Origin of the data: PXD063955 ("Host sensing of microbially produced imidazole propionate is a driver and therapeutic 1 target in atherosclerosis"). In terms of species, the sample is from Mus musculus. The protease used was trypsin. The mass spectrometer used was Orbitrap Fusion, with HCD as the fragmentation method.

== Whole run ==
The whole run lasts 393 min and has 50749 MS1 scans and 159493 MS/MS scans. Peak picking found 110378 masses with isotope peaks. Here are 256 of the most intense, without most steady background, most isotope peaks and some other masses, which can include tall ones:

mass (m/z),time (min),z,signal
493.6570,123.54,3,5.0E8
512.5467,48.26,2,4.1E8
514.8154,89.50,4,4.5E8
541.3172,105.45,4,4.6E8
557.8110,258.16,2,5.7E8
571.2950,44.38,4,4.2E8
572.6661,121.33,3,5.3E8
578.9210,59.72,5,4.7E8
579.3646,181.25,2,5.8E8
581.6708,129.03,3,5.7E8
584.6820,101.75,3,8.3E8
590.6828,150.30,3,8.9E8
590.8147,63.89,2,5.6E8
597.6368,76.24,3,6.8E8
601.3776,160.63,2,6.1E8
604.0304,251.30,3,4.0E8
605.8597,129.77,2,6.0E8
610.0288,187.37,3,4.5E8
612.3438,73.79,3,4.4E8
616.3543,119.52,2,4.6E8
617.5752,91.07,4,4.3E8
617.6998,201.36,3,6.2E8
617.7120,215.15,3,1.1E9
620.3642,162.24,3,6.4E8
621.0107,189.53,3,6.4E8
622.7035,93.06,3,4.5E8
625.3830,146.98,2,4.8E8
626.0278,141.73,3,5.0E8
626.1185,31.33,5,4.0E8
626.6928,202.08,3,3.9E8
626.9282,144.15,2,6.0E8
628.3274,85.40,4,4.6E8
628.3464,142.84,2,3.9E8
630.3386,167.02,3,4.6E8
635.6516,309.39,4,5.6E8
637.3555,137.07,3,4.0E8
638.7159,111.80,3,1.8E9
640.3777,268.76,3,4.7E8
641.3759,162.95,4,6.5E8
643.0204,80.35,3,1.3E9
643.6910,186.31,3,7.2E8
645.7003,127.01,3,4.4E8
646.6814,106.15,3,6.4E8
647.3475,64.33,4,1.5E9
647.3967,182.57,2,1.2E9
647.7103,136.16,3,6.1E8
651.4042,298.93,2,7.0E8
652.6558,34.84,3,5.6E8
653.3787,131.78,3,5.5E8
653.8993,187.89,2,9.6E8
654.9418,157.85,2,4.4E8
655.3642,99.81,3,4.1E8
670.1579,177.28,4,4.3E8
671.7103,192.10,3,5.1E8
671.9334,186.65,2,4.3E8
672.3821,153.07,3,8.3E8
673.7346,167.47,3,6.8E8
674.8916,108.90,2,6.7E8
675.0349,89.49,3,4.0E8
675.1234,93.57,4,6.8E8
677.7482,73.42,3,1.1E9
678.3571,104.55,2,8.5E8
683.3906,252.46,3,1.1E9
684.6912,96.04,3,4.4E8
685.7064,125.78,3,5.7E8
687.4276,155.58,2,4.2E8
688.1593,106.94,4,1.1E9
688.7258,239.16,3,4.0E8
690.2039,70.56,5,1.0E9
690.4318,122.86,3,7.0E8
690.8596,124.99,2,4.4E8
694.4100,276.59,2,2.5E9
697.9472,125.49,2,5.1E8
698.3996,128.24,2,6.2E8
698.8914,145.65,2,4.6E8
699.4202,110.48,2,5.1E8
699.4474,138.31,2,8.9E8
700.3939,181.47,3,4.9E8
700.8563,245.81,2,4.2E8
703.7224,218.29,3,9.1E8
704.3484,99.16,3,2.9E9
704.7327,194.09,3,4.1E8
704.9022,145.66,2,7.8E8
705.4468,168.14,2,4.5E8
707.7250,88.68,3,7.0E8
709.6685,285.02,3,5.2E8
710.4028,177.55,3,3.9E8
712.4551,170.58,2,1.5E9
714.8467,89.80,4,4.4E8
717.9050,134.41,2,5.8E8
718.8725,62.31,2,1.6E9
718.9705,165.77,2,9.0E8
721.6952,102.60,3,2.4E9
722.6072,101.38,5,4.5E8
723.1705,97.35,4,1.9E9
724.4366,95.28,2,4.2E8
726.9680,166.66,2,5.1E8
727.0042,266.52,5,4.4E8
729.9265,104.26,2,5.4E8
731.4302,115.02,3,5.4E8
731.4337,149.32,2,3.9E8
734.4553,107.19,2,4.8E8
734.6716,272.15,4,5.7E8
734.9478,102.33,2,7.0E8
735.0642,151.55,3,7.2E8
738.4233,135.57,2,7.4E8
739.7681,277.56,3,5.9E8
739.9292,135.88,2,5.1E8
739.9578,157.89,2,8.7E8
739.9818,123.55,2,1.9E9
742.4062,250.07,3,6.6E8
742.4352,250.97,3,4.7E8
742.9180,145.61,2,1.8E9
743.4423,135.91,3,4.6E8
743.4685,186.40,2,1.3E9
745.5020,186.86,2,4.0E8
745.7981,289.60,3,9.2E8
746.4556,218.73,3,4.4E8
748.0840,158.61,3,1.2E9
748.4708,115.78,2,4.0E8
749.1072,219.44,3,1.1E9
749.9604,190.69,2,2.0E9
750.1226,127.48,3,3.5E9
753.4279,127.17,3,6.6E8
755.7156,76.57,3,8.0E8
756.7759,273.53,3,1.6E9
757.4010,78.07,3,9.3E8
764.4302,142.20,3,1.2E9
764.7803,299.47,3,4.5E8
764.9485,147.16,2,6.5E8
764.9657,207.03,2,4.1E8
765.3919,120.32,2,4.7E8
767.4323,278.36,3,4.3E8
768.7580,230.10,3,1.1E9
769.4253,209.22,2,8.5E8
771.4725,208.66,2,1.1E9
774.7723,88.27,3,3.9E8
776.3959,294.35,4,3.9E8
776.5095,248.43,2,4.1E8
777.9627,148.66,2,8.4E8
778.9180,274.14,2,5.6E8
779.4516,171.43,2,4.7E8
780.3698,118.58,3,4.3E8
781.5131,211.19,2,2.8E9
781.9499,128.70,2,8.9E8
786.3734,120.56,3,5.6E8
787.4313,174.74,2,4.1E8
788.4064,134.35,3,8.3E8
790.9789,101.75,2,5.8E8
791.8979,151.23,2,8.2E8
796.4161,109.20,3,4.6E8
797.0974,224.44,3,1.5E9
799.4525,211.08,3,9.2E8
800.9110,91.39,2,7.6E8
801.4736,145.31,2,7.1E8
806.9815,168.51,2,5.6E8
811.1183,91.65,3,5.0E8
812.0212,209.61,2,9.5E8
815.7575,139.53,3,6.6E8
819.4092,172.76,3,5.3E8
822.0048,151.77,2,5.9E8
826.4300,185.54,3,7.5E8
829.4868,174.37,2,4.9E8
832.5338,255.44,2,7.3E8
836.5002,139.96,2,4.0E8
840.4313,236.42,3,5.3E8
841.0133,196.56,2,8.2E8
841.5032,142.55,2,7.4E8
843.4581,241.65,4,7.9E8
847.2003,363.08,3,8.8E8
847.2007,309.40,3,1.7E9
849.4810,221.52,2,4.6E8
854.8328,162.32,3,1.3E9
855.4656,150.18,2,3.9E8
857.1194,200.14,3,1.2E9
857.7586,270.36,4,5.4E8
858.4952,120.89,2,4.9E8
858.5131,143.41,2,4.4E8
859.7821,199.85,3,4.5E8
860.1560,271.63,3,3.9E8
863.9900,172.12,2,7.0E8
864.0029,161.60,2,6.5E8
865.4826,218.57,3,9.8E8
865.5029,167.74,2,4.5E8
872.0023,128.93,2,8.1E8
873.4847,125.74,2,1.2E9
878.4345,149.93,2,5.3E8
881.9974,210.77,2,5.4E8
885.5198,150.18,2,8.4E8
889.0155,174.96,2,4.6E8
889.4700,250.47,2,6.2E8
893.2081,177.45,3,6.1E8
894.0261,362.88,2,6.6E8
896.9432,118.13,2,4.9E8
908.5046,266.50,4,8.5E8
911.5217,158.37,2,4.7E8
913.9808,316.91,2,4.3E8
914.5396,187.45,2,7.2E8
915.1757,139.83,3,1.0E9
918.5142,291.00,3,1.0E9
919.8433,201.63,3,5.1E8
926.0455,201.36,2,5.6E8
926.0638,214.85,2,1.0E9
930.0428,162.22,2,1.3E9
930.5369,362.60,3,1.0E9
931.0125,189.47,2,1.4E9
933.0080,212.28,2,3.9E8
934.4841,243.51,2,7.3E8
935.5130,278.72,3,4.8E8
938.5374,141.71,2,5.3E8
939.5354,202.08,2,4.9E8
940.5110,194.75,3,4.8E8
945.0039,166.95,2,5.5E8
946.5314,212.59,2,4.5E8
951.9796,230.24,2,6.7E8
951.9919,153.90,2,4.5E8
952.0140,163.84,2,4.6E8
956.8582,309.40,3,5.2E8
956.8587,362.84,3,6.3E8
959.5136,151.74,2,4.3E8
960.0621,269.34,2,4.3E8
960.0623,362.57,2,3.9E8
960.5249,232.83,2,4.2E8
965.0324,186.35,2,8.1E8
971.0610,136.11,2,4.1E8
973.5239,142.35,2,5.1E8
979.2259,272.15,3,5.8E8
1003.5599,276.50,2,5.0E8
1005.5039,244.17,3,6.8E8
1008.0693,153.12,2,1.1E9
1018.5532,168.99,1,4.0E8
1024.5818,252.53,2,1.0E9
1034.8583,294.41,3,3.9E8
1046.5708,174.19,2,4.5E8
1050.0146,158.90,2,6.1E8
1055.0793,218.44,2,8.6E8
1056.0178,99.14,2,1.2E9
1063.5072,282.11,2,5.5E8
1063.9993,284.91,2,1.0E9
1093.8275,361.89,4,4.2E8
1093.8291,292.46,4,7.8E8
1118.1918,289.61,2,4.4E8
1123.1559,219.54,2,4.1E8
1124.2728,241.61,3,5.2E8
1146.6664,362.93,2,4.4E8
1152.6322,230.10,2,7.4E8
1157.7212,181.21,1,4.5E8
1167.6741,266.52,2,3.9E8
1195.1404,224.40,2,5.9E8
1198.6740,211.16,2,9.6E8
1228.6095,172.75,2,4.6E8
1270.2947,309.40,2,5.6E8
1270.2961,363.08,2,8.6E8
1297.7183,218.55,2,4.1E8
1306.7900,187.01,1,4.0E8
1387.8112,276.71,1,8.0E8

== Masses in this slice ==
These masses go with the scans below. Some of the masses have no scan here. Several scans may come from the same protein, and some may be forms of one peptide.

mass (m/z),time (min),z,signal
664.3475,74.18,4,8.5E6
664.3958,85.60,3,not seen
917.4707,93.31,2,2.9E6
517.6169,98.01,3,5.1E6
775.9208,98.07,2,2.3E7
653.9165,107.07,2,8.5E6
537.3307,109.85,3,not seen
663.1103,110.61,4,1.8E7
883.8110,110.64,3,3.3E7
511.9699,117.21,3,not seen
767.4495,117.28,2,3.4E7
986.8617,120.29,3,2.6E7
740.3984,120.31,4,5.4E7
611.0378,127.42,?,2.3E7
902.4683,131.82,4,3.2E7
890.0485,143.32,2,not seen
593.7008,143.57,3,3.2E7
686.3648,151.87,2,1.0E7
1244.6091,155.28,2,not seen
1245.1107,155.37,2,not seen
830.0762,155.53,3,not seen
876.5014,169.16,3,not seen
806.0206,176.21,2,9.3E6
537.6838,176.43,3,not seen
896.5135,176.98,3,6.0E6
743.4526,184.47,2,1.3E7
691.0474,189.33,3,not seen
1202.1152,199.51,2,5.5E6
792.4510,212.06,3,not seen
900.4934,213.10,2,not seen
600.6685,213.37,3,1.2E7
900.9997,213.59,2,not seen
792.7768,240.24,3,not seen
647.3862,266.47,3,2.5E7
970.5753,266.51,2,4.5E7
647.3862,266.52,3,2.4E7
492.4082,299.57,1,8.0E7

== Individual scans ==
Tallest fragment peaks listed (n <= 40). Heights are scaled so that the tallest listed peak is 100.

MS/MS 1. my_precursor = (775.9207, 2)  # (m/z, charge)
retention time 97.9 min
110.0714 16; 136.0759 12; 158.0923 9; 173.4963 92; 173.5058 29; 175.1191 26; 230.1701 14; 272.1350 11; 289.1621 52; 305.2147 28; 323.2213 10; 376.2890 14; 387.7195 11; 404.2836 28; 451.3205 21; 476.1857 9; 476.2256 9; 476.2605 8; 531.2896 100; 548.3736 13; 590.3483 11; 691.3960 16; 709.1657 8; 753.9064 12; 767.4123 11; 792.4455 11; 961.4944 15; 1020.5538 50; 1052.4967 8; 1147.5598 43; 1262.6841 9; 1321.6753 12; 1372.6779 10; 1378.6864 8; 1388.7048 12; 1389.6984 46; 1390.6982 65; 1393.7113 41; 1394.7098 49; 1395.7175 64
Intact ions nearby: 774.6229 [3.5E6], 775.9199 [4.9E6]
Matches:
1. [TMTpro]-VGETTIDLENR 0.99
Protein: Myoferlin (Myof, Q69ZN7)
Peak identities:
y1: 175.12
y2: 289.16
y4: 531.29
y8: 961.49
y10: 1147.56
b1: 404.28
b3: 590.35
b4: 691.40
b5: 792.45
b7: 1020.55
b9: 1262.68
y1-NH3: 158.09
y2-NH3: 272.14
a1: 376.29
parent-NH3^2: 767.41
cleaved tag: 305.21

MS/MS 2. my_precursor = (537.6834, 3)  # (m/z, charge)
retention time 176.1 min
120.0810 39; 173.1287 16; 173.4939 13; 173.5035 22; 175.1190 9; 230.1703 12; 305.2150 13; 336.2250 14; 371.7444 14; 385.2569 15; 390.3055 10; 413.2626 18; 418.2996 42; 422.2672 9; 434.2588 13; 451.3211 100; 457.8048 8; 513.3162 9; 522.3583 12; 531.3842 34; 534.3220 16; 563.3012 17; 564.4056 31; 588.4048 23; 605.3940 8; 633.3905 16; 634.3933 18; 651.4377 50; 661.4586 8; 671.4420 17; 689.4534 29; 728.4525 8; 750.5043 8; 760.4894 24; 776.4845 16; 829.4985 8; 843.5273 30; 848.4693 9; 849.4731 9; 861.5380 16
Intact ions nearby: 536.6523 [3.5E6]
Matches:
1. [TMTpro]-LIGTATVSLK[TMTpro] 0.99
Protein: Myoferlin (Myof, Q69ZN7)
Peak identities:
y1: 451.32
y2: 564.41
y3: 651.44
y4: 750.50
b1: 418.30
b2: 531.38
b3: 588.40
b4: 689.45
b5: 760.49
b6: 861.54
b4-H2O: 671.44
b6-H2O: 843.53
a1: 390.31
a4: 661.46
cleaved tag: 305.22
Probable second peptide in the scan: [TMTpro]-ATGVFTTLQPLR (3+), giving y1 175.12, y3 385.26, y4 513.32, b3 534.32, b4 633.39

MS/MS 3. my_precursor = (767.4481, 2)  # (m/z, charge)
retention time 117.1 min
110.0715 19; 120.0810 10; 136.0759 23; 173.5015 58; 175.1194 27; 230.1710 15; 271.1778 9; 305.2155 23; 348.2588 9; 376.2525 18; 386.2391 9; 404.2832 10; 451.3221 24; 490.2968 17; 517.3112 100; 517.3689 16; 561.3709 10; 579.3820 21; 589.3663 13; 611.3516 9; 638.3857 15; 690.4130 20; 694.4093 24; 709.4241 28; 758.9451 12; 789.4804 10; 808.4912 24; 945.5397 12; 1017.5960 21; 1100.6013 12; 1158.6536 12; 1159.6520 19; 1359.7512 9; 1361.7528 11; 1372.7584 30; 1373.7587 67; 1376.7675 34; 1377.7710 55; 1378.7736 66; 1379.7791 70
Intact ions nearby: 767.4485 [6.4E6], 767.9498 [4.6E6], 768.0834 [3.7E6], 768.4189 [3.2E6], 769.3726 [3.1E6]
Matches:
1. [TMTpro]-ANVTVLDTQIR 0.99
Protein: Myoferlin (Myof, Q69ZN7)
Peak identities:
y1: 175.12
y4: 517.31
y8: 945.54
y10: 1158.65
b1: 376.25
b2: 490.30
b3: 589.37
b4: 690.41
b5: 789.48
b7: 1017.60
y2-NH3: 271.18
a1: 348.26
a3: 561.37
parent-NH3^2: 758.95
cleaved tag: 305.22

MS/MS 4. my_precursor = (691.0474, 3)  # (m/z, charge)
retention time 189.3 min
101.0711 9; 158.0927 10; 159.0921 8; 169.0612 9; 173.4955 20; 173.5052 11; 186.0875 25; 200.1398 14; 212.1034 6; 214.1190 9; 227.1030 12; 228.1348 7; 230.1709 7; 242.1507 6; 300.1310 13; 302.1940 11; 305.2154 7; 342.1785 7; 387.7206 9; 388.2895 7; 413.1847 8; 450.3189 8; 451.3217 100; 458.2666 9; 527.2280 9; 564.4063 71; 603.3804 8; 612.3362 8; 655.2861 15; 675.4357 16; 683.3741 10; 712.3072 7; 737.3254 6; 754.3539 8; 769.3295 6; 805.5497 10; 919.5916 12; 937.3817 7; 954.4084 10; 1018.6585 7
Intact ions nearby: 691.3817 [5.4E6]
Matches:
1. NANPEWNQVVNLQIK[TMTpro] 0.99
Protein: Myoferlin (Myof, Q69ZN7)
Peak identities:
y1: 451.32
y2: 564.41
y4: 805.55
y5: 919.59
y6: 1018.66
b2: 186.09
b3: 300.13
b6: 712.31
b8: 954.41
y3-NH3: 675.44
b2-NH3: 169.06
b8-NH3: 937.38
a2: 158.09
int. QV-CO: 200.14
int. NP: 212.10
int. VN: 214.12
int. PE: 227.10
int. QV: 228.13
int. LQ: 242.15
int. NQV: 342.18
int. PEW: 413.18
int. NPEW: 527.23
int. PEWNQ: 655.29
int. PEWNQV: 754.35
imm Q: 101.07
imm W: 159.09
cleaved tag: 305.22

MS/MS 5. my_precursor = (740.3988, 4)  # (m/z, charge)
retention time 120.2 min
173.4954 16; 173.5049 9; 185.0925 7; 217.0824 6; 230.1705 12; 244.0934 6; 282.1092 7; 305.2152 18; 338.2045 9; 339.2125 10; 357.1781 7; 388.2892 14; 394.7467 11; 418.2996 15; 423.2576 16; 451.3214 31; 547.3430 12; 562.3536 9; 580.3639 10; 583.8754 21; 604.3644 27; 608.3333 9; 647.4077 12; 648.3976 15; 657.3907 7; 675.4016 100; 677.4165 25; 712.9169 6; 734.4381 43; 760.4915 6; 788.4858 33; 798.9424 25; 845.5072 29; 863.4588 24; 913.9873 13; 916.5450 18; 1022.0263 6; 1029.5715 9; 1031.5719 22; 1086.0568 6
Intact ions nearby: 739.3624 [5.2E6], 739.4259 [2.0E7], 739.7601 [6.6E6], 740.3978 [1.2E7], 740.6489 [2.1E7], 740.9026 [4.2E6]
Matches:
1. [TMTpro]-LEGALGADTTEDGEEK[TMTpro]GPEK[TMTpro] 0.99
Protein: Myoferlin (Myof, Q69ZN7)
Peak identities:
y1: 451.32
y2: 580.36
y3: 677.42
y3^2: 339.21
y4: 734.44
y5^2: 583.88
y6^2: 648.40
y7^2: 712.92
y9^2: 798.94
y10^2: 863.46
y11^2: 913.99
y13^2: 1022.03
y15^2: 1086.06
b1: 418.30
b2: 547.34
b3: 604.36
b4: 675.40
b5: 788.49
b6: 845.51
b7: 916.55
b8: 1031.57
y2-H2O: 562.35
b4-H2O: 657.39
a4: 647.41
a5: 760.49
int. DT: 217.08
int. GAD: 244.09
int. LGAD: 357.18
cleaved tag: 305.22

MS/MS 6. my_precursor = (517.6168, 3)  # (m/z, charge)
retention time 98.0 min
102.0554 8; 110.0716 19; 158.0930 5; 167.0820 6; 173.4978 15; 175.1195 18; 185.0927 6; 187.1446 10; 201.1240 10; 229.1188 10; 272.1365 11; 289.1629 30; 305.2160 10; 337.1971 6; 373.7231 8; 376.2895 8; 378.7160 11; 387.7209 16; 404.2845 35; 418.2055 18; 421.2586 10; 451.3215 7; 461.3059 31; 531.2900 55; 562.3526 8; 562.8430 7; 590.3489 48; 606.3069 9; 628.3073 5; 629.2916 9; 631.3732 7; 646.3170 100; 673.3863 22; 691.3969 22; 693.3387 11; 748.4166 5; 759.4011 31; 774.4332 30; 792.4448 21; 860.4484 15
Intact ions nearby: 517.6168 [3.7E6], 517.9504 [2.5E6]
The same neutral mass as scan 1, in a different charge state and at about the same time. Recurring here: scan 1's b1, b3, b4, b5, y1, y2 and y4.
Matches:
1. [TMTpro]-VGETTIDLENR 0.99
Protein: Myoferlin (Myof, Q69ZN7)
Peak identities:
y1: 175.12
y2: 289.16
y3: 418.21
y4: 531.29
y5: 646.32
y6: 759.40
y7: 860.45
b1: 404.28
b2: 461.31
b3: 590.35
b4: 691.40
b5: 792.44
y1-NH3: 158.09
y2-NH3: 272.14
y5-H2O: 628.31
y5-NH3: 629.29
b4-H2O: 673.39
b5-H2O: 774.43
a1: 376.29
a3: 562.35
int. ID-CO: 201.12
int. ID: 229.12
imm E: 102.06
cleaved tag: 305.22

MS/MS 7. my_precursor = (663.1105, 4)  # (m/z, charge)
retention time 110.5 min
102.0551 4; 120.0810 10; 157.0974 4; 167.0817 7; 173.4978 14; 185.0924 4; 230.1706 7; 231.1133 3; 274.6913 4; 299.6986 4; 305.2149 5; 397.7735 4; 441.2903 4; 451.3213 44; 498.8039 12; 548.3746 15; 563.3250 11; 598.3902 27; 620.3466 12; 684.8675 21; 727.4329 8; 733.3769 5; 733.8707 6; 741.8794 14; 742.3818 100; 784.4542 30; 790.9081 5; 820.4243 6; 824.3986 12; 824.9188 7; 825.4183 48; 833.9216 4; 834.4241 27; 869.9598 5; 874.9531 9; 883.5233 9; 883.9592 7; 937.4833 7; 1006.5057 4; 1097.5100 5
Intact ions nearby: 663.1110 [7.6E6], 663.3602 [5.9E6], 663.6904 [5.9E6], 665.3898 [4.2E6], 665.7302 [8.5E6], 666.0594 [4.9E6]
Matches:
1. [TMTpro]-GK[TMTpro]SDENEDPSVVGEFK[TMTpro] 0.99
Protein: Myoferlin (Myof, Q69ZN7)
Peak identities:
y1: 451.32
y2: 598.39
y2^2: 299.70
y3: 727.43
y4: 784.45
y5: 883.52
b2^2: 397.77
b3^2: 441.29
b4^2: 498.80
b5^2: 563.33
b6^2: 620.35
b7^2: 684.87
b8^2: 742.38
b9^2: 790.91
b10^2: 834.42
b11^2: 883.96
b8-H2O^2: 733.38
b8-NH3^2: 733.87
b10-H2O^2: 825.42
b11-H2O^2: 874.95
int. VG: 157.10
int. PS-H2O: 167.08
int. PS: 185.09
imm E: 102.06
imm F: 120.08
cleaved tag: 305.21

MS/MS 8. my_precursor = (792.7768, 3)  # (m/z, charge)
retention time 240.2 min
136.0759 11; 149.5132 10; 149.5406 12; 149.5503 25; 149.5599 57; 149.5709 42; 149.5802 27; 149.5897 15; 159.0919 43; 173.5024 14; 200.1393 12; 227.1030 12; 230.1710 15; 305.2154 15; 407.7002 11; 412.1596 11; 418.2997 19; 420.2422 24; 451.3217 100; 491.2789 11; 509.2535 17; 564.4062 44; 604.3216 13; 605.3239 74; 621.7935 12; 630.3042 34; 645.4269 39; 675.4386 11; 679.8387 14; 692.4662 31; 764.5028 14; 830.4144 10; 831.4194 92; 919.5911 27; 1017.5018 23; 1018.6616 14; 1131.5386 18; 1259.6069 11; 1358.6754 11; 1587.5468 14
Relative to scan 4, the neutral mass is about 305.19 Da heavier. Recurring here: that scan's y1, y2, y5 and y6. Moved by the same mass: that scan's b2 to 491.28, b3 to 605.32, b6 to 1017.50, b8 to 1259.61.
Matches:
1. [TMTpro]-N[Deamidated]ANPEWNQVVNLQIK[TMTpro] 0.99
Protein: Myoferlin (Myof, Q69ZN7)
Peak identities:
y1: 451.32
y2: 564.41
y3: 692.47
y5: 919.59
y6: 1018.66
b1: 420.24
b2: 491.28
b3: 605.32
b5: 831.42
b6: 1017.50
b7: 1131.54
b8: 1259.61
b9: 1358.68
y3-NH3: 675.44
int. PE: 227.10
imm W: 159.09
cleaved tag: 305.22

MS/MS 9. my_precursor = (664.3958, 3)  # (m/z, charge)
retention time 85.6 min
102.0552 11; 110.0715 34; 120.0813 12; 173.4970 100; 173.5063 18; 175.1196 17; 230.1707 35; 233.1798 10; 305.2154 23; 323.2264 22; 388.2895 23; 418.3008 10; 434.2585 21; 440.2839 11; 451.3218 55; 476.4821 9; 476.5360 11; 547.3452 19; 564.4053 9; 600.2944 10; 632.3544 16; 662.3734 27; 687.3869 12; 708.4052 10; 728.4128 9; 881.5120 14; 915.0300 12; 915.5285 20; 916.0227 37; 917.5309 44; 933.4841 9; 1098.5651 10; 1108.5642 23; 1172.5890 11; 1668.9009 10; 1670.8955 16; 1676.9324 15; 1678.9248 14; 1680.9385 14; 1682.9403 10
Matches:
1. [TMTpro]-EIFGGNADK[TMTpro]K[TMTpro] 0.90
Protein: Myoferlin (Myof, Q69ZN7)
Peak identities:
y1: 451.32
b1: 434.26
b2: 547.35
b8: 1108.56
imm E: 102.06
imm F: 120.08
cleaved tag: 305.22

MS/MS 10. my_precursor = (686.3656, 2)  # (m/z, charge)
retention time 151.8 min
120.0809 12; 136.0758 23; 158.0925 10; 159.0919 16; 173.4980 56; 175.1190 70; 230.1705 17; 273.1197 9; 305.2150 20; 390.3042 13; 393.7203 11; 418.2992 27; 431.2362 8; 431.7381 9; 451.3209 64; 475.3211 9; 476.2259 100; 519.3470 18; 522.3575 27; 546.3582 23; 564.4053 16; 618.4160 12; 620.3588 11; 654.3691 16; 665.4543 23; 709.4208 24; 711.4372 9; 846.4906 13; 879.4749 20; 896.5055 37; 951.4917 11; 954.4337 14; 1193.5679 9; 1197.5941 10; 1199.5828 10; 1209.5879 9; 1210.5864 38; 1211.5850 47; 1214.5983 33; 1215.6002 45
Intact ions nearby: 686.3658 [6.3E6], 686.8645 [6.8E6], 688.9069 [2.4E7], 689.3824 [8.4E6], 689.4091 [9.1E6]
Matches:
1. [TMTpro]-LTVYDWDR 0.99
Protein: Myoferlin (Myof, Q69ZN7)
Peak identities:
y1: 175.12
y3: 476.23
y7: 954.43
b1: 418.30
b2: 519.35
b3: 618.42
b5: 896.51
y1-NH3: 158.09
y2-NH3: 273.12
a1: 390.30
imm Y: 136.08
imm W: 159.09
cleaved tag: 305.22

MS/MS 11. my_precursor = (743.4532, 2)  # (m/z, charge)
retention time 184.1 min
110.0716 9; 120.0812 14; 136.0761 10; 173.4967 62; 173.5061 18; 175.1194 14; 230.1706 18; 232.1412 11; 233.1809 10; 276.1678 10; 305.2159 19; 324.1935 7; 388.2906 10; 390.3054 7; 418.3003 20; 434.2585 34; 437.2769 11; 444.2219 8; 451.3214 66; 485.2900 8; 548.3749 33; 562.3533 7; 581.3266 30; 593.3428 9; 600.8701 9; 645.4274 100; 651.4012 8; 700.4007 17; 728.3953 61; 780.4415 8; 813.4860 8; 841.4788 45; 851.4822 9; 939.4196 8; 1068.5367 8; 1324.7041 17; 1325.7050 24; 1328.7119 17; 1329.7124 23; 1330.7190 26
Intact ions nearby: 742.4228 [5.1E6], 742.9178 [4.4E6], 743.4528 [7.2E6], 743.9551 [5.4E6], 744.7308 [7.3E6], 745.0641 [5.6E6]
Matches:
1. [TMTpro]-EFFLPPK[TMTpro] 0.99
Protein: Myoferlin (Myof, Q69ZN7)
Peak identities:
y1: 451.32
y2: 548.37
y3: 645.43
b1: 434.26
b2: 581.33
b3: 728.40
b4: 841.48
a3: 700.40
a4: 813.49
imm F: 120.08
cleaved tag: 305.22

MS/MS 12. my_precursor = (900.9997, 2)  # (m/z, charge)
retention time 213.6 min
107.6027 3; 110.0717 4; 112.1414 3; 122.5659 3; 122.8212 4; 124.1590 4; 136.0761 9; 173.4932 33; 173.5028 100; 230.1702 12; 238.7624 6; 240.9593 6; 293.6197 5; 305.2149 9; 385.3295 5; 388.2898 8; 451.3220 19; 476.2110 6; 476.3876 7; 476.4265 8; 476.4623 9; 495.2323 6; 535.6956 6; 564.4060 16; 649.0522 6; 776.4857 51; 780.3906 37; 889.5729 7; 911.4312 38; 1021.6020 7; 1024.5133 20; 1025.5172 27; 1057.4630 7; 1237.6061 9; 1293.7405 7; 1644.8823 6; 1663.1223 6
Matches:
1. [TMTpro]-C[Carbamidomethyl]SLDMIPDLK[TMTpro] as its M+1 isotope 0.99
Protein: Myoferlin (Myof, Q69ZN7)
Peak identities:
y1: 451.32
y2: 564.41
y4: 776.49
y5: 889.57
b4: 780.39
b5: 911.43
b6: 1024.51
cleaved tag: 305.21
b6 13C: 1025.52

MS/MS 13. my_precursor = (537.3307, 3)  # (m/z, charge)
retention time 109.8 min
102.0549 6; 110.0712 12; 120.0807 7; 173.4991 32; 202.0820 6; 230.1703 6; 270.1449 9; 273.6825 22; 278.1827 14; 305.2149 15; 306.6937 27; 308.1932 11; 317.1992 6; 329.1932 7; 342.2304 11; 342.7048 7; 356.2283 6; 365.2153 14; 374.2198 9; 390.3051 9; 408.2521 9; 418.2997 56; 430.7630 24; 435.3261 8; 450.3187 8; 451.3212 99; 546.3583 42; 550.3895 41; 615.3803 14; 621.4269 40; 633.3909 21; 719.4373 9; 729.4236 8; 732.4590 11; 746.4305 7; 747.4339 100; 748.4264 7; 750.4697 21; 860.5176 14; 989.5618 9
Matches:
1. [TMTpro]-LQSNIEAVK[TMTpro] 0.99
Protein: Myoferlin (Myof, Q69ZN7)
Peak identities:
y1: 451.32
y2: 550.39
y3: 621.43
y4: 750.47
b1: 418.30
b2: 546.36
b3: 633.39
b4: 747.43
b5: 860.52
b6: 989.56
y4-H2O: 732.46
b3-H2O: 615.38
b4-H2O: 729.42
a1: 390.31
a4: 719.44
int. SN: 202.08
imm E: 102.05
cleaved tag: 305.21

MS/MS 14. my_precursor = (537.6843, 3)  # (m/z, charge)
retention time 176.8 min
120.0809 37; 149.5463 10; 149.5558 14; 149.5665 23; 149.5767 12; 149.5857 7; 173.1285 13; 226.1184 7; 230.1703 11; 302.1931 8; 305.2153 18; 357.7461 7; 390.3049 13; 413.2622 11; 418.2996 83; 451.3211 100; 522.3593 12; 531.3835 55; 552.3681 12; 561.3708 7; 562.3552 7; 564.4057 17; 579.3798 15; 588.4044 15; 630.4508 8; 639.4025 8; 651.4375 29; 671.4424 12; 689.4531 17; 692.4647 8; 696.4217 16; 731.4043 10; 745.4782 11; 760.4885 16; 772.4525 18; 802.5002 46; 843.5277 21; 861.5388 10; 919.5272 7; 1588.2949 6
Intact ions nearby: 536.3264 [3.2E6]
Same precursor as scan 2. Recurring here: that scan's b2, b3, b4, b5, b6, y1, y2 and y3.
Matches:
1. [TMTpro]-LIGTATVSLK[TMTpro] 0.99
Protein: Myoferlin (Myof, Q69ZN7)
Peak identities:
y1: 451.32
y2: 564.41
y3: 651.44
b1: 418.30
b2: 531.38
b3: 588.40
b4: 689.45
b5: 760.49
b6: 861.54
b4-H2O: 671.44
b6-H2O: 843.53
a1: 390.30
cleaved tag: 305.22

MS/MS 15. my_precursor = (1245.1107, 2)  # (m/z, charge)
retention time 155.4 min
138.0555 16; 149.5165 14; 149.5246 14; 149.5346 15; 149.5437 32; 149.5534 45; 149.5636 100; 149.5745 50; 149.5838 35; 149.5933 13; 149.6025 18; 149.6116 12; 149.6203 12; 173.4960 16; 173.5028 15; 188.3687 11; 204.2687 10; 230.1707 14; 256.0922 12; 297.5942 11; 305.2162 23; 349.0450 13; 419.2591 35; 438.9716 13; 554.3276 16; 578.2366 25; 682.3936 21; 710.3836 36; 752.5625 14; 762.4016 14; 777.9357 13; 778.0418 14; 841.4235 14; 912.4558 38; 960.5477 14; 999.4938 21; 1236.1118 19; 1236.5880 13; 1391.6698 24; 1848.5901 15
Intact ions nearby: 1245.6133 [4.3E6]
Matches:
1. [TMTpro]-NYQMASVTSPSLVVEC[Carbamidomethyl]GGER as its M+1 isotope 0.90
Protein: Myoferlin (Myof, Q69ZN7)
Peak identities:
y5: 578.24
b1: 419.26
b3: 710.38
b4: 841.42
b5: 912.46
b6: 999.49
a2: 554.33
a3: 682.39
parent-NH3^2: 1236.11
cleaved tag: 305.22

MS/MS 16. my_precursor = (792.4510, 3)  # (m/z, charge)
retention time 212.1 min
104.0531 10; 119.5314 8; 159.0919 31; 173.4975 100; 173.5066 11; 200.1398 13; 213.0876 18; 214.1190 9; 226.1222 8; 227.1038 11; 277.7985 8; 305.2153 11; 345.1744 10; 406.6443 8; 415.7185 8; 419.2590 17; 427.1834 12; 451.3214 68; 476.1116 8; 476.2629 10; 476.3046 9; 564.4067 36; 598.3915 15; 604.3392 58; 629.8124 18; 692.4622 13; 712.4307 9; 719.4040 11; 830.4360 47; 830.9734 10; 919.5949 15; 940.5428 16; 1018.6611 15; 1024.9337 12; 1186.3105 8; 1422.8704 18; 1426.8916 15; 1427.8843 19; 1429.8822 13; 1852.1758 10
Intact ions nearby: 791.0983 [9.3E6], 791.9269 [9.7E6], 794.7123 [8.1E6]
Against scan 4, the neutral mass is about 304.21 Da heavier. Shared peaks include scan 4's y1, y2, y5 and y6. Moved by the same mass: scan 4's b3 to 604.34.
Matches:
1. [TMTpro]-NANPEWNQVVNLQIK[TMTpro] 0.99
Protein: Myoferlin (Myof, Q69ZN7)
Peak identities:
y1: 451.32
y2: 564.41
y3: 692.46
y5: 919.59
y6: 1018.66
b1: 419.26
b3: 604.34
b5: 830.44
int. VN: 214.12
int. PE: 227.10
imm W: 159.09
cleaved tag: 305.22

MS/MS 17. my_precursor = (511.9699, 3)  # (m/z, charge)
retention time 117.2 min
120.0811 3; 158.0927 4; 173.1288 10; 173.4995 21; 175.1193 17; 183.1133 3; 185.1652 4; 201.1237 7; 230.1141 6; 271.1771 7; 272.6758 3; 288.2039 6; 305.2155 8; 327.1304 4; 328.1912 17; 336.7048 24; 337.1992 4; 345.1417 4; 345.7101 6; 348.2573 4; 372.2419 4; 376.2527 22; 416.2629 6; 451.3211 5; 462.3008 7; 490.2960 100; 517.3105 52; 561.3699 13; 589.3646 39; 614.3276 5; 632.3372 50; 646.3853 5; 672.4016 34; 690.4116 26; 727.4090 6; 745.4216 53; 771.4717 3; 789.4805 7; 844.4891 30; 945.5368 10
Same neutral mass as scan 3, at another charge and at about the same time. Shared peaks include scan 3's b1, b2, b3, b4, b5, y1, y4 and y8.
Matches:
1. [TMTpro]-ANVTVLDTQIR 0.99
Protein: Myoferlin (Myof, Q69ZN7)
Peak identities:
y1: 175.12
y2: 288.20
y3: 416.26
y4: 517.31
y5: 632.34
y6: 745.42
y7: 844.49
y8: 945.54
b1: 376.25
b2: 490.30
b3: 589.36
b4: 690.41
b5: 789.48
y1-NH3: 158.09
y2-NH3: 271.18
y5-H2O: 614.33
y6-H2O: 727.41
b4-H2O: 672.40
b5-H2O: 771.47
a1: 348.26
a2: 462.30
a3: 561.37
int. VT-CO: 173.13
int. VT-H2O: 183.11
int. VT: 201.12
int. TQ: 230.11
int. DTQ-H2O: 327.13
int. DTQ: 345.14
cleaved tag: 305.22

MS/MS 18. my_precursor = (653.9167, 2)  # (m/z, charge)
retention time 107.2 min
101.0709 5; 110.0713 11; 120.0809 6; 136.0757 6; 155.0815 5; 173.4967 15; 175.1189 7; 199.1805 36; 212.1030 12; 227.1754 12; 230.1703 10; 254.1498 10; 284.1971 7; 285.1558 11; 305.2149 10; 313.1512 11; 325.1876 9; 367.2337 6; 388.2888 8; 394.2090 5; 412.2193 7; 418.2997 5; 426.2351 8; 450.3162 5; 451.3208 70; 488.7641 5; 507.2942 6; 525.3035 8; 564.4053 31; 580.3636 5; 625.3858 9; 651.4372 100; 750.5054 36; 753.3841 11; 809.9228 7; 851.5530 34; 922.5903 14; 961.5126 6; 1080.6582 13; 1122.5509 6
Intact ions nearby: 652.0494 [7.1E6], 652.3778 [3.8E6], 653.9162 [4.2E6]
Relative to scan 2, the neutral mass is about 304.21 Da lighter. Shared peaks include scan 2's y1, y2, y3 and y4. Moved by the same mass: scan 2's b2 to 227.18, b3 to 284.20.
Matches:
1. LIGTATVSLK[TMTpro] 0.99
Protein: Myoferlin (Myof, Q69ZN7)
Peak identities:
y1: 451.32
y2: 564.41
y3: 651.44
y4: 750.51
y5: 851.55
y6: 922.59
y8: 1080.66
b2: 227.18
b3: 284.20
b4-H2O: 367.23
a2: 199.18
cleaved tag: 305.21

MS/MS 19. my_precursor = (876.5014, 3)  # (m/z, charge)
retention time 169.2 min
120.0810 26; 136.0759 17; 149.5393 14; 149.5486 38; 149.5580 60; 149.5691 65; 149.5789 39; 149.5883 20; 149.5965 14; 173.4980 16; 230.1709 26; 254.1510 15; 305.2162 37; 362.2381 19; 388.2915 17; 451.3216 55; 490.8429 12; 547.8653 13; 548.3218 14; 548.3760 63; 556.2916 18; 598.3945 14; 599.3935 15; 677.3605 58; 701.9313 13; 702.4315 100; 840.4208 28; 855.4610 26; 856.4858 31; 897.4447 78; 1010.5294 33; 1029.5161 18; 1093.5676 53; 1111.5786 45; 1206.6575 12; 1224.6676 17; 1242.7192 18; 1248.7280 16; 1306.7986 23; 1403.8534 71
Matches:
1. [TMTpro]-GWEYGITIPPDNK[TMTpro]PK[TMTpro] 0.99
Protein: Myoferlin (Myof, Q69ZN7)
Peak identities:
y1: 451.32
y2: 548.38
y3^2: 490.84
y4^2: 547.87
y6: 1306.80
y7: 1403.85
y7^2: 702.43
b1: 362.24
b2: 548.32
b3: 677.36
b4: 840.42
b5: 897.44
b6: 1010.53
b7: 1111.58
b8: 1224.67
b7-H2O: 1093.57
b8-H2O: 1206.66
int. PPDNK[TMTpro]: 856.49
imm Y: 136.08
cleaved tag: 305.22

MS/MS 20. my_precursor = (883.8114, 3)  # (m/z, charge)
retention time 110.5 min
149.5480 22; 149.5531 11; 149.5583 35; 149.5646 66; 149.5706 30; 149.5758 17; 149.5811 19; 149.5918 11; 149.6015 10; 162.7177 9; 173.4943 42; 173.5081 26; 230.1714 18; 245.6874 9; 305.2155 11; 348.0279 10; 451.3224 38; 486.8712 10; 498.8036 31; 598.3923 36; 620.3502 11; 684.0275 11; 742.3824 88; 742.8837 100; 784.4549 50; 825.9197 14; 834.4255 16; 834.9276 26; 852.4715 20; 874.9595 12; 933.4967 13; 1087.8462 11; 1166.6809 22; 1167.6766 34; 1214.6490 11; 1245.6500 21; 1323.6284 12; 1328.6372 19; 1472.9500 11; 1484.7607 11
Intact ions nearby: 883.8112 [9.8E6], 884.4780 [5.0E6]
The same neutral mass as scan 7, in a different charge state and at about the same time. Shared peaks include scan 7's b4^2, b6^2, b8^2, b10^2, y1, y2 and y4.
Matches:
1. [TMTpro]-GK[TMTpro]SDENEDPSVVGEFK[TMTpro] 0.90
Protein: Myoferlin (Myof, Q69ZN7)
Peak identities:
y1: 451.32
y2: 598.39
y4: 784.45
y8: 1166.68
b4^2: 498.80
b6^2: 620.35
b8^2: 742.38
b10^2: 834.43
b12^2: 933.50
b10-NH3^2: 825.92
b11-H2O^2: 874.96
cleaved tag: 305.22
b8^2 13C: 742.88
b10^2 13C: 834.93

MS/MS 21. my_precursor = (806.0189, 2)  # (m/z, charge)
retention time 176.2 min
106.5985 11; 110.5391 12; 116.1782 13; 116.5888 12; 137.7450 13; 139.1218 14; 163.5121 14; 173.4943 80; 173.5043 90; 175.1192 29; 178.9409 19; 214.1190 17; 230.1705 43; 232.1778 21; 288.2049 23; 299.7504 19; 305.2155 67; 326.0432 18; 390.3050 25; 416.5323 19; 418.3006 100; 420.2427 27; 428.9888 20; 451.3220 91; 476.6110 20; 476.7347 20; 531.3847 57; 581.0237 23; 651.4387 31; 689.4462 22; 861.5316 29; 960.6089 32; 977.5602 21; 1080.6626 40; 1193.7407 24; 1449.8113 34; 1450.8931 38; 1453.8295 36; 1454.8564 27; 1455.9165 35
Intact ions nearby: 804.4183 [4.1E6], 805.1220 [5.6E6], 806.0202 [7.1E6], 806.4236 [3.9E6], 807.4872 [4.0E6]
The same neutral mass as scan 2, in a different charge state and at about the same time. The peaks in common include that scan's b1, b2, y1 and y3.
Matches:
1. [TMTpro]-LIGTATVSLK[TMTpro] 0.99
Protein: Myoferlin (Myof, Q69ZN7)
Peak identities:
y1: 451.32
y3: 651.44
y8: 1080.66
y9: 1193.74
b1: 418.30
b2: 531.38
b7: 960.61
a1: 390.31
cleaved tag: 305.22

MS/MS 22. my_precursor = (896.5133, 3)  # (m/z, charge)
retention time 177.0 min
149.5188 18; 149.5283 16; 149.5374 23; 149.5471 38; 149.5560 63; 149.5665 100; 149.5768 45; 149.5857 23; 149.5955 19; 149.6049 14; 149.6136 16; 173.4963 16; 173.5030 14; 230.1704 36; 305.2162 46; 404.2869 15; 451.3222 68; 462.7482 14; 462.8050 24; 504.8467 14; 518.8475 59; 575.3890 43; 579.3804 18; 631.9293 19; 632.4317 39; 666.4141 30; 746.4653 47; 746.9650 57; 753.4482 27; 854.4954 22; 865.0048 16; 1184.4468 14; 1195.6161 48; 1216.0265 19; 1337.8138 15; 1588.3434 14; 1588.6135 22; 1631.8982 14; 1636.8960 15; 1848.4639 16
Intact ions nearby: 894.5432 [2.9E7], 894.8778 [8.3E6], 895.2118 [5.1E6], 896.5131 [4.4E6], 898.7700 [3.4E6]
Matches:
1. [TMTpro]-K[TMTpro]WLLLNDPEDTSSGAK[TMTpro] as its M+1 isotope 0.98
Protein: Myoferlin (Myof, Q69ZN7)
Peak identities:
y1: 451.32
y3: 579.38
y4: 666.41
y5: 753.45
y6: 854.50
y9: 1195.62
b3^2: 518.85
b4^2: 575.39
b5^2: 631.93
b7^2: 746.47
cleaved tag: 305.22
b5^2 13C: 632.43
b7^2 13C: 746.97

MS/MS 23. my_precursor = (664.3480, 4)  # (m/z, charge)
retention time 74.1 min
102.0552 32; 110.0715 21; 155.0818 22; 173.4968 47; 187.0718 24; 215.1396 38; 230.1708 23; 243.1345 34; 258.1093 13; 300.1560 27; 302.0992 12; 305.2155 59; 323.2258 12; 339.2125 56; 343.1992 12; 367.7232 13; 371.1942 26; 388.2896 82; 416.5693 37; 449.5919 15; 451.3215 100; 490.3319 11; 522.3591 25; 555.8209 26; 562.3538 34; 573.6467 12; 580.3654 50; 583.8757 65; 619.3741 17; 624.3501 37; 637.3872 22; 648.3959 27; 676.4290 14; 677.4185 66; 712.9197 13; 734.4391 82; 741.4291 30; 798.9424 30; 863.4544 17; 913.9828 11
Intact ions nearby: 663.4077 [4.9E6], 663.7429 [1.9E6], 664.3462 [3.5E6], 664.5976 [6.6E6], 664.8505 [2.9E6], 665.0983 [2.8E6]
Compared with scan 5, this peptide measures about 304.20 Da lighter. Shared peaks include scan 5's y3, y3^2, y4, y5^2, y6^2, y7^2, y9^2 and y11^2. Shifted by that mass: scan 5's b2 to 243.13, b3 to 300.16, b4 to 371.19.
Matches:
1. LEGALGADTTEDGEEK[TMTpro]GPEK[TMTpro] 0.99
Protein: Myoferlin (Myof, Q69ZN7)
Peak identities:
y1: 451.32
y2: 580.37
y3: 677.42
y3^2: 339.21
y4: 734.44
y4^2: 367.72
y5^2: 583.88
y6^2: 648.40
y7^2: 712.92
y8^2: 741.43
y9^2: 798.94
y11^2: 913.98
b2: 243.13
b3: 300.16
b4: 371.19
y2-H2O: 562.35
a2: 215.14
a4: 343.20
int. GP: 155.08
int. EG: 187.07
int. EGA: 258.11
int. EDG: 302.10
int. K[TMTpro]G: 490.33
int. EK[TMTpro]G: 619.37
imm E: 102.06
cleaved tag: 305.22

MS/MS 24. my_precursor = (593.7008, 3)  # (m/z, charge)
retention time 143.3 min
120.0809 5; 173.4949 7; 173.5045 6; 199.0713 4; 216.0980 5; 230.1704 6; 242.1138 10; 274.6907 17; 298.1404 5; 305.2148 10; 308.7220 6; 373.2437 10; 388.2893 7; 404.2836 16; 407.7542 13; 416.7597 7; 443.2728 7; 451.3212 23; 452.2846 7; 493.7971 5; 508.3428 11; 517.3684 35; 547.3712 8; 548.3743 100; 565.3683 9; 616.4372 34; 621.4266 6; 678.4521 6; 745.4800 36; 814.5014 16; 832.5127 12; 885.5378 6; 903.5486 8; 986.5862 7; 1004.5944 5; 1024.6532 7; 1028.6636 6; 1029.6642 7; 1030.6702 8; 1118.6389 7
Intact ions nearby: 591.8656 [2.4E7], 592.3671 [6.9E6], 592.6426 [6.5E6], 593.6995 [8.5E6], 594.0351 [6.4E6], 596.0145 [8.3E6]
Matches:
1. [TMTpro]-VIVESATNIPK[TMTpro] 0.99
Protein: Myoferlin (Myof, Q69ZN7)
Peak identities:
y1: 451.32
y2: 548.37
y2^2: 274.69
b1: 404.28
b2: 517.37
b3: 616.44
b4: 745.48
b5: 832.51
b6: 903.55
b7: 1004.59
b8: 1118.64
b5-H2O: 814.50
b6-H2O: 885.54
b7-H2O: 986.59
int. TN: 216.10
cleaved tag: 305.21

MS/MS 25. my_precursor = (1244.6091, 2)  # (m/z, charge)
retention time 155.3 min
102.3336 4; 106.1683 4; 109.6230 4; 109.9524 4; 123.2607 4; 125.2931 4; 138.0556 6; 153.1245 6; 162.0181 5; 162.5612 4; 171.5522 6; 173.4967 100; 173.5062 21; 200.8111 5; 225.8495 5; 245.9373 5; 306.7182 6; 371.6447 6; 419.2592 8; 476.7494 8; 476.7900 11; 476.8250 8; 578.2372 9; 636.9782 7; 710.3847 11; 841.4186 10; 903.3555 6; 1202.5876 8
Matches:
1. [TMTpro]-NYQMASVTSPSLVVEC[Carbamidomethyl]GGER 0.90
Protein: Myoferlin (Myof, Q69ZN7)
Peak identities:
y5: 578.24
y11: 1202.59
b1: 419.26
b3: 710.38
b4: 841.42

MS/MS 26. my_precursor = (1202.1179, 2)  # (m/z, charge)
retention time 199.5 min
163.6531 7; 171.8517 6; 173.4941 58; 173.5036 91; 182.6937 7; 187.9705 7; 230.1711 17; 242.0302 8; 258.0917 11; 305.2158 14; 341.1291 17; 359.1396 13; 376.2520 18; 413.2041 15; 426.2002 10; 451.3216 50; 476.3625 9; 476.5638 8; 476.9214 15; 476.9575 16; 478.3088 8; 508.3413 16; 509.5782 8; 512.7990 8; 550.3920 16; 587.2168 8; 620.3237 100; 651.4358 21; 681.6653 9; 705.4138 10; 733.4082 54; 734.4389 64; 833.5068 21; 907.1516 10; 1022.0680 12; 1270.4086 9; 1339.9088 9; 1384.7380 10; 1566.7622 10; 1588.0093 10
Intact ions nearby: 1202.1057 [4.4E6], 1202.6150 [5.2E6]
Matches:
1. [TMTpro]-AEDIPQMDDAFSQTVK[TMTpro] 0.90
Protein: Myoferlin (Myof, Q69ZN7)
Peak identities:
y1: 451.32
y2: 550.39
y3: 651.44
b1: 376.25
b3: 620.32
b4: 733.41
a4: 705.41
int. PQMDD: 587.22
cleaved tag: 305.22

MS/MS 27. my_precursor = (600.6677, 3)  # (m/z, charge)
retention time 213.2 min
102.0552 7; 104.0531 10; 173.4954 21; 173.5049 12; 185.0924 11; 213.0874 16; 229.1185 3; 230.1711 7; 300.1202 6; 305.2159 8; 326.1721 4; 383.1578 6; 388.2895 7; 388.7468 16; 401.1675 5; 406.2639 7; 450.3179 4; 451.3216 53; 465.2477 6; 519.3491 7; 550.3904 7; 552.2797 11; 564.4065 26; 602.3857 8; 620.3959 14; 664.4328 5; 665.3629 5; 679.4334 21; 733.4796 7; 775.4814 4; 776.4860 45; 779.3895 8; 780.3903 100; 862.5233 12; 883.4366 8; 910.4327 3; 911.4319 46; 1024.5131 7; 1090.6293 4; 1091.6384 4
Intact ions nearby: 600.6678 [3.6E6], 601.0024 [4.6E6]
Matches:
1. [TMTpro]-C[Carbamidomethyl]SLDMIPDLK[TMTpro] 0.99
Protein: Myoferlin (Myof, Q69ZN7)
Peak identities:
y1: 451.32
y2: 564.41
y3: 679.43
y4: 776.49
y4^2: 388.75
b1: 465.25
b2: 552.28
b3: 665.36
b4: 780.39
b5: 911.43
b6: 1024.51
a5: 883.44
int. PD-CO: 185.09
int. PD: 213.09
int. LD: 229.12
int. IPD: 326.17
imm M: 104.05
cleaved tag: 305.22
Probable second peptide in the scan: [TMTpro]-TITLEVEPSDTIENVK[TMTpro] (4+), giving b2 519.35, y2 550.39, b3 620.40, y3 664.43, b4 733.48, b5 862.52, b7 1090.63

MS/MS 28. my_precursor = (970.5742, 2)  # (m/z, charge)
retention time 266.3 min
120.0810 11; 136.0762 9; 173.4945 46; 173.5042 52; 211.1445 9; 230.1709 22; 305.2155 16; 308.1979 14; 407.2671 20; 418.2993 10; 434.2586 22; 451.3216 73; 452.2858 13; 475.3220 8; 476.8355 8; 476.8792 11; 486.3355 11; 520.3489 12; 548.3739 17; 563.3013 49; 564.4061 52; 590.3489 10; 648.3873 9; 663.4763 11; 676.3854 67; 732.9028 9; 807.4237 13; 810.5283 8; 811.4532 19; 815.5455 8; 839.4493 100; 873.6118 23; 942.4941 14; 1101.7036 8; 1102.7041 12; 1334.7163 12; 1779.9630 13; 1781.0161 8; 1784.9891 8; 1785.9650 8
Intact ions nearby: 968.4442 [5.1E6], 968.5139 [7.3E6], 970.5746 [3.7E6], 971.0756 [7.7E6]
Matches:
1. [TMTpro]-EELYMPPLVIK[TMTpro] 0.99
Protein: Myoferlin (Myof, Q69ZN7)
Peak identities:
y1: 451.32
y2: 564.41
y3: 663.48
y5: 873.61
y7: 1101.70
b1: 434.26
b2: 563.30
b3: 676.39
b4: 839.45
a3: 648.39
a4: 811.45
int. PL: 211.14
int. PPL: 308.20
int. PPLV: 407.27
int. PPLVI: 520.35
imm Y: 136.08
cleaved tag: 305.22

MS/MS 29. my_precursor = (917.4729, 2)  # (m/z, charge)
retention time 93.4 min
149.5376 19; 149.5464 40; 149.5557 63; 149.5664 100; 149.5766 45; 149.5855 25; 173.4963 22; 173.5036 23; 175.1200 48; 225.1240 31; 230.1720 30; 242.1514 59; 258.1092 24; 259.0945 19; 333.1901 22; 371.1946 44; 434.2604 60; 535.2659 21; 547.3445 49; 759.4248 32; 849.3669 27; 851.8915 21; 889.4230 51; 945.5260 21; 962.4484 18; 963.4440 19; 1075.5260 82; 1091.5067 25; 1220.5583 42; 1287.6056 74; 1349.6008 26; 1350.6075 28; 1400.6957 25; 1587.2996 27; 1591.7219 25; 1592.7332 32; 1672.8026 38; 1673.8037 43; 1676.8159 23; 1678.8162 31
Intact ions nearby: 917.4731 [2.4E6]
Matches:
1. [TMTpro]-ELPDSVPQEC[Carbamidomethyl]TVR 0.99
Protein: Myoferlin (Myof, Q69ZN7)
Peak identities:
y1: 175.12
y4: 535.27
y7: 889.42
y9: 1075.53
y11: 1287.61
y12: 1400.70
b1: 434.26
b2: 547.34
b4: 759.42
b6: 945.53

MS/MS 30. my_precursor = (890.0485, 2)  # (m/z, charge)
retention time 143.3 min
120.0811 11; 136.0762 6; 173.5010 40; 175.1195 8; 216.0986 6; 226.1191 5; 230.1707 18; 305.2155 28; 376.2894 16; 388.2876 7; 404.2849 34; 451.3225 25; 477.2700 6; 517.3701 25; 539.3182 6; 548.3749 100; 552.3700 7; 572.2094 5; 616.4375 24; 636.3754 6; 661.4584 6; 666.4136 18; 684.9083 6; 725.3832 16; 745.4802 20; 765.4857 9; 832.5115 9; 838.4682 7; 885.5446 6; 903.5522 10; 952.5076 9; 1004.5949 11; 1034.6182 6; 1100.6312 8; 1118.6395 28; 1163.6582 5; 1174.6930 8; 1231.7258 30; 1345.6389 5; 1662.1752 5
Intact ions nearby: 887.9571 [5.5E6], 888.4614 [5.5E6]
Same neutral mass as scan 24, at another charge and at about the same time. The peaks in common include that scan's b3, b4, b5, b6, b7, b8, y1 and y2.
Matches:
1. [TMTpro]-VIVESATNIPK[TMTpro] 0.99
Protein: Myoferlin (Myof, Q69ZN7)
Peak identities:
y1: 451.32
y2: 548.37
y3: 661.46
y7: 1034.62
y8: 1163.66
b1: 404.28
b2: 517.37
b3: 616.44
b4: 745.48
b5: 832.51
b6: 903.55
b7: 1004.59
b8: 1118.64
b9: 1231.73
b6-H2O: 885.54
b8-H2O: 1100.63
a1: 376.29
int. TN: 216.10
cleaved tag: 305.22
Probable second peptide in the scan: [TMTpro]-FSGELNNEGC[Carbamidomethyl]FSQQVNTK[TMTpro] (3+), giving b2 539.32, y2 552.37, y3 666.41, b4 725.38, y4 765.49, b5 838.47, b6 952.51

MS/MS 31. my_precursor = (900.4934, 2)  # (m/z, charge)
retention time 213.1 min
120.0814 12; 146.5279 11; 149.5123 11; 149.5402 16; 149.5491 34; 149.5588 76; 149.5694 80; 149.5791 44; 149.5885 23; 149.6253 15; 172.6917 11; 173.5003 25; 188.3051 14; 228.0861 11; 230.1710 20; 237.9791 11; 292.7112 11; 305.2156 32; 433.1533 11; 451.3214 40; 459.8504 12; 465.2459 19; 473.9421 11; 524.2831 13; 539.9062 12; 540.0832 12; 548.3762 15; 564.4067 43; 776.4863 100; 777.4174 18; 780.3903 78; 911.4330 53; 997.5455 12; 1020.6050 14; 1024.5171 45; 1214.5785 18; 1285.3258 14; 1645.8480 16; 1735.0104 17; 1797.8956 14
Same neutral mass as scan 27, in a different charge state and at about the same time. Shared peaks include that scan's b1, b4, b5, b6, y1, y2 and y4.
Matches:
1. [TMTpro]-C[Carbamidomethyl]SLDMIPDLK[TMTpro] 0.90
Protein: Myoferlin (Myof, Q69ZN7)
Peak identities:
y1: 451.32
y2: 564.41
y4: 776.49
y6: 1020.61
b1: 465.25
b4: 780.39
b5: 911.43
b6: 1024.52
a2: 524.28
cleaved tag: 305.22

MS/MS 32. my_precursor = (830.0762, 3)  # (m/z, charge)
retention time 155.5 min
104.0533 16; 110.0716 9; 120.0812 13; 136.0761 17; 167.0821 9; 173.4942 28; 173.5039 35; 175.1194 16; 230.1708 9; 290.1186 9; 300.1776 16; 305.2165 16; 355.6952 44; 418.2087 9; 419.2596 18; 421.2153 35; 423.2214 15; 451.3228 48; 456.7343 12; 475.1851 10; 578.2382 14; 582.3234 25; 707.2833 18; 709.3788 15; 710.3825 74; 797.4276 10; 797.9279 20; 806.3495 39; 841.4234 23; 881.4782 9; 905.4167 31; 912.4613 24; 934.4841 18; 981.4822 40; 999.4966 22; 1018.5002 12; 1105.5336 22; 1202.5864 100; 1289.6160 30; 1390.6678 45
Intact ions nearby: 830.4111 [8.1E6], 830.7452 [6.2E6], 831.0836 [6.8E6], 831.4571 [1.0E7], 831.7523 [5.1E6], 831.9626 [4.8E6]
Same neutral mass as scan 25, at another charge and at about the same time. Shared peaks include scan 25's b1, b3, b4, y5 and y11.
Matches:
1. [TMTpro]-NYQMASVTSPSLVVEC[Carbamidomethyl]GGER 0.99
Protein: Myoferlin (Myof, Q69ZN7)
Peak identities:
y1: 175.12
y4: 418.21
y5: 578.24
y6: 707.28
y7: 806.35
y8: 905.42
y9: 1018.50
y10: 1105.53
y11: 1202.59
y12: 1289.62
y13: 1390.67
b1: 419.26
b2: 582.32
b3: 710.38
b4: 841.42
b5: 912.46
b6: 999.50
b6-H2O: 981.48
int. MAS: 290.12
imm M: 104.05
imm Y: 136.08
cleaved tag: 305.22

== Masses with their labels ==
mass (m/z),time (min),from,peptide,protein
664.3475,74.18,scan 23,LEGALGADTTEDGEEK[TMTpro]GPEK[TMTpro],Myof
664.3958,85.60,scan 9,[TMTpro]-EIFGGNADK[TMTpro]K[TMTpro],Myof
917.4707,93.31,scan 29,[TMTpro]-ELPDSVPQEC[Carbamidomethyl]TVR,Myof
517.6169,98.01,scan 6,[TMTpro]-VGETTIDLENR,Myof
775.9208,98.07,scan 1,[TMTpro]-VGETTIDLENR,Myof
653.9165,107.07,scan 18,LIGTATVSLK[TMTpro],Myof
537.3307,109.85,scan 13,[TMTpro]-LQSNIEAVK[TMTpro],Myof
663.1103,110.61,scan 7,[TMTpro]-GK[TMTpro]SDENEDPSVVGEFK[TMTpro],Myof
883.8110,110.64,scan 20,[TMTpro]-GK[TMTpro]SDENEDPSVVGEFK[TMTpro],Myof
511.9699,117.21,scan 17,[TMTpro]-ANVTVLDTQIR,Myof
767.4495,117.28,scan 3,[TMTpro]-ANVTVLDTQIR,Myof
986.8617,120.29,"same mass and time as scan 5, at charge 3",[TMTpro]-LEGALGADTTEDGEEK[TMTpro]GPEK[TMTpro],Myof
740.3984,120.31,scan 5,[TMTpro]-LEGALGADTTEDGEEK[TMTpro]GPEK[TMTpro],Myof
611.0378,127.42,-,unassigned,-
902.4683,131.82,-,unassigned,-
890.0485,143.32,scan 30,[TMTpro]-VIVESATNIPK[TMTpro],Myof
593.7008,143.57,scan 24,[TMTpro]-VIVESATNIPK[TMTpro],Myof
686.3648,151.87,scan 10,[TMTpro]-LTVYDWDR,Myof
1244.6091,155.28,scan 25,[TMTpro]-NYQMASVTSPSLVVEC[Carbamidomethyl]GGER,Myof
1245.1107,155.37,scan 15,[TMTpro]-NYQMASVTSPSLVVEC[Carbamidomethyl]GGER as its M+1 isotope,Myof
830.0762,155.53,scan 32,[TMTpro]-NYQMASVTSPSLVVEC[Carbamidomethyl]GGER,Myof
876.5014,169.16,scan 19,[TMTpro]-GWEYGITIPPDNK[TMTpro]PK[TMTpro],Myof
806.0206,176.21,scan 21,[TMTpro]-LIGTATVSLK[TMTpro],Myof
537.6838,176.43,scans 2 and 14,[TMTpro]-LIGTATVSLK[TMTpro],Myof
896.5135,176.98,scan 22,[TMTpro]-K[TMTpro]WLLLNDPEDTSSGAK[TMTpro] as its M+1 isotope,Myof
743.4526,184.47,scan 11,[TMTpro]-EFFLPPK[TMTpro],Myof
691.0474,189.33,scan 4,NANPEWNQVVNLQIK[TMTpro],Myof
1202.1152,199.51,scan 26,[TMTpro]-AEDIPQMDDAFSQTVK[TMTpro],Myof
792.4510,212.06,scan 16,[TMTpro]-NANPEWNQVVNLQIK[TMTpro],Myof
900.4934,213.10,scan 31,[TMTpro]-C[Carbamidomethyl]SLDMIPDLK[TMTpro],Myof
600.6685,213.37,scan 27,[TMTpro]-C[Carbamidomethyl]SLDMIPDLK[TMTpro],Myof
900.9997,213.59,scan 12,[TMTpro]-C[Carbamidomethyl]SLDMIPDLK[TMTpro] as its M+1 isotope,Myof
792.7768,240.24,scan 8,[TMTpro]-N[Deamidated]ANPEWNQVVNLQIK[TMTpro],Myof
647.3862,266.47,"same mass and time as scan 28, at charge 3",[TMTpro]-EELYMPPLVIK[TMTpro],Myof
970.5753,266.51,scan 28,[TMTpro]-EELYMPPLVIK[TMTpro],Myof
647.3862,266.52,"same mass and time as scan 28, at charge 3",[TMTpro]-EELYMPPLVIK[TMTpro],Myof
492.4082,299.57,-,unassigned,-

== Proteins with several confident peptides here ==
- Scans 1, 2, 3, 4, 5, 6, 7, 8, 9, 10, 11, 12, 13, 14, 15, 16, 17, 18, 19, 20, 21, 22, 23, 24, 25, 26, 27, 28, 29, 30, 31 and 32: 18 peptides of Myoferlin (Myof, Q69ZN7). These scans cover residues 4-14, 80-89, 298-313, 367-392, 416-430, 440-447, 654-662, 700-710, 884-890, 979-993, 1081-1100, 1305-1324, 1353-1363, 1493-1508, 1531-1543, 1621-1631 and 1906-1915 of its 2048 residues.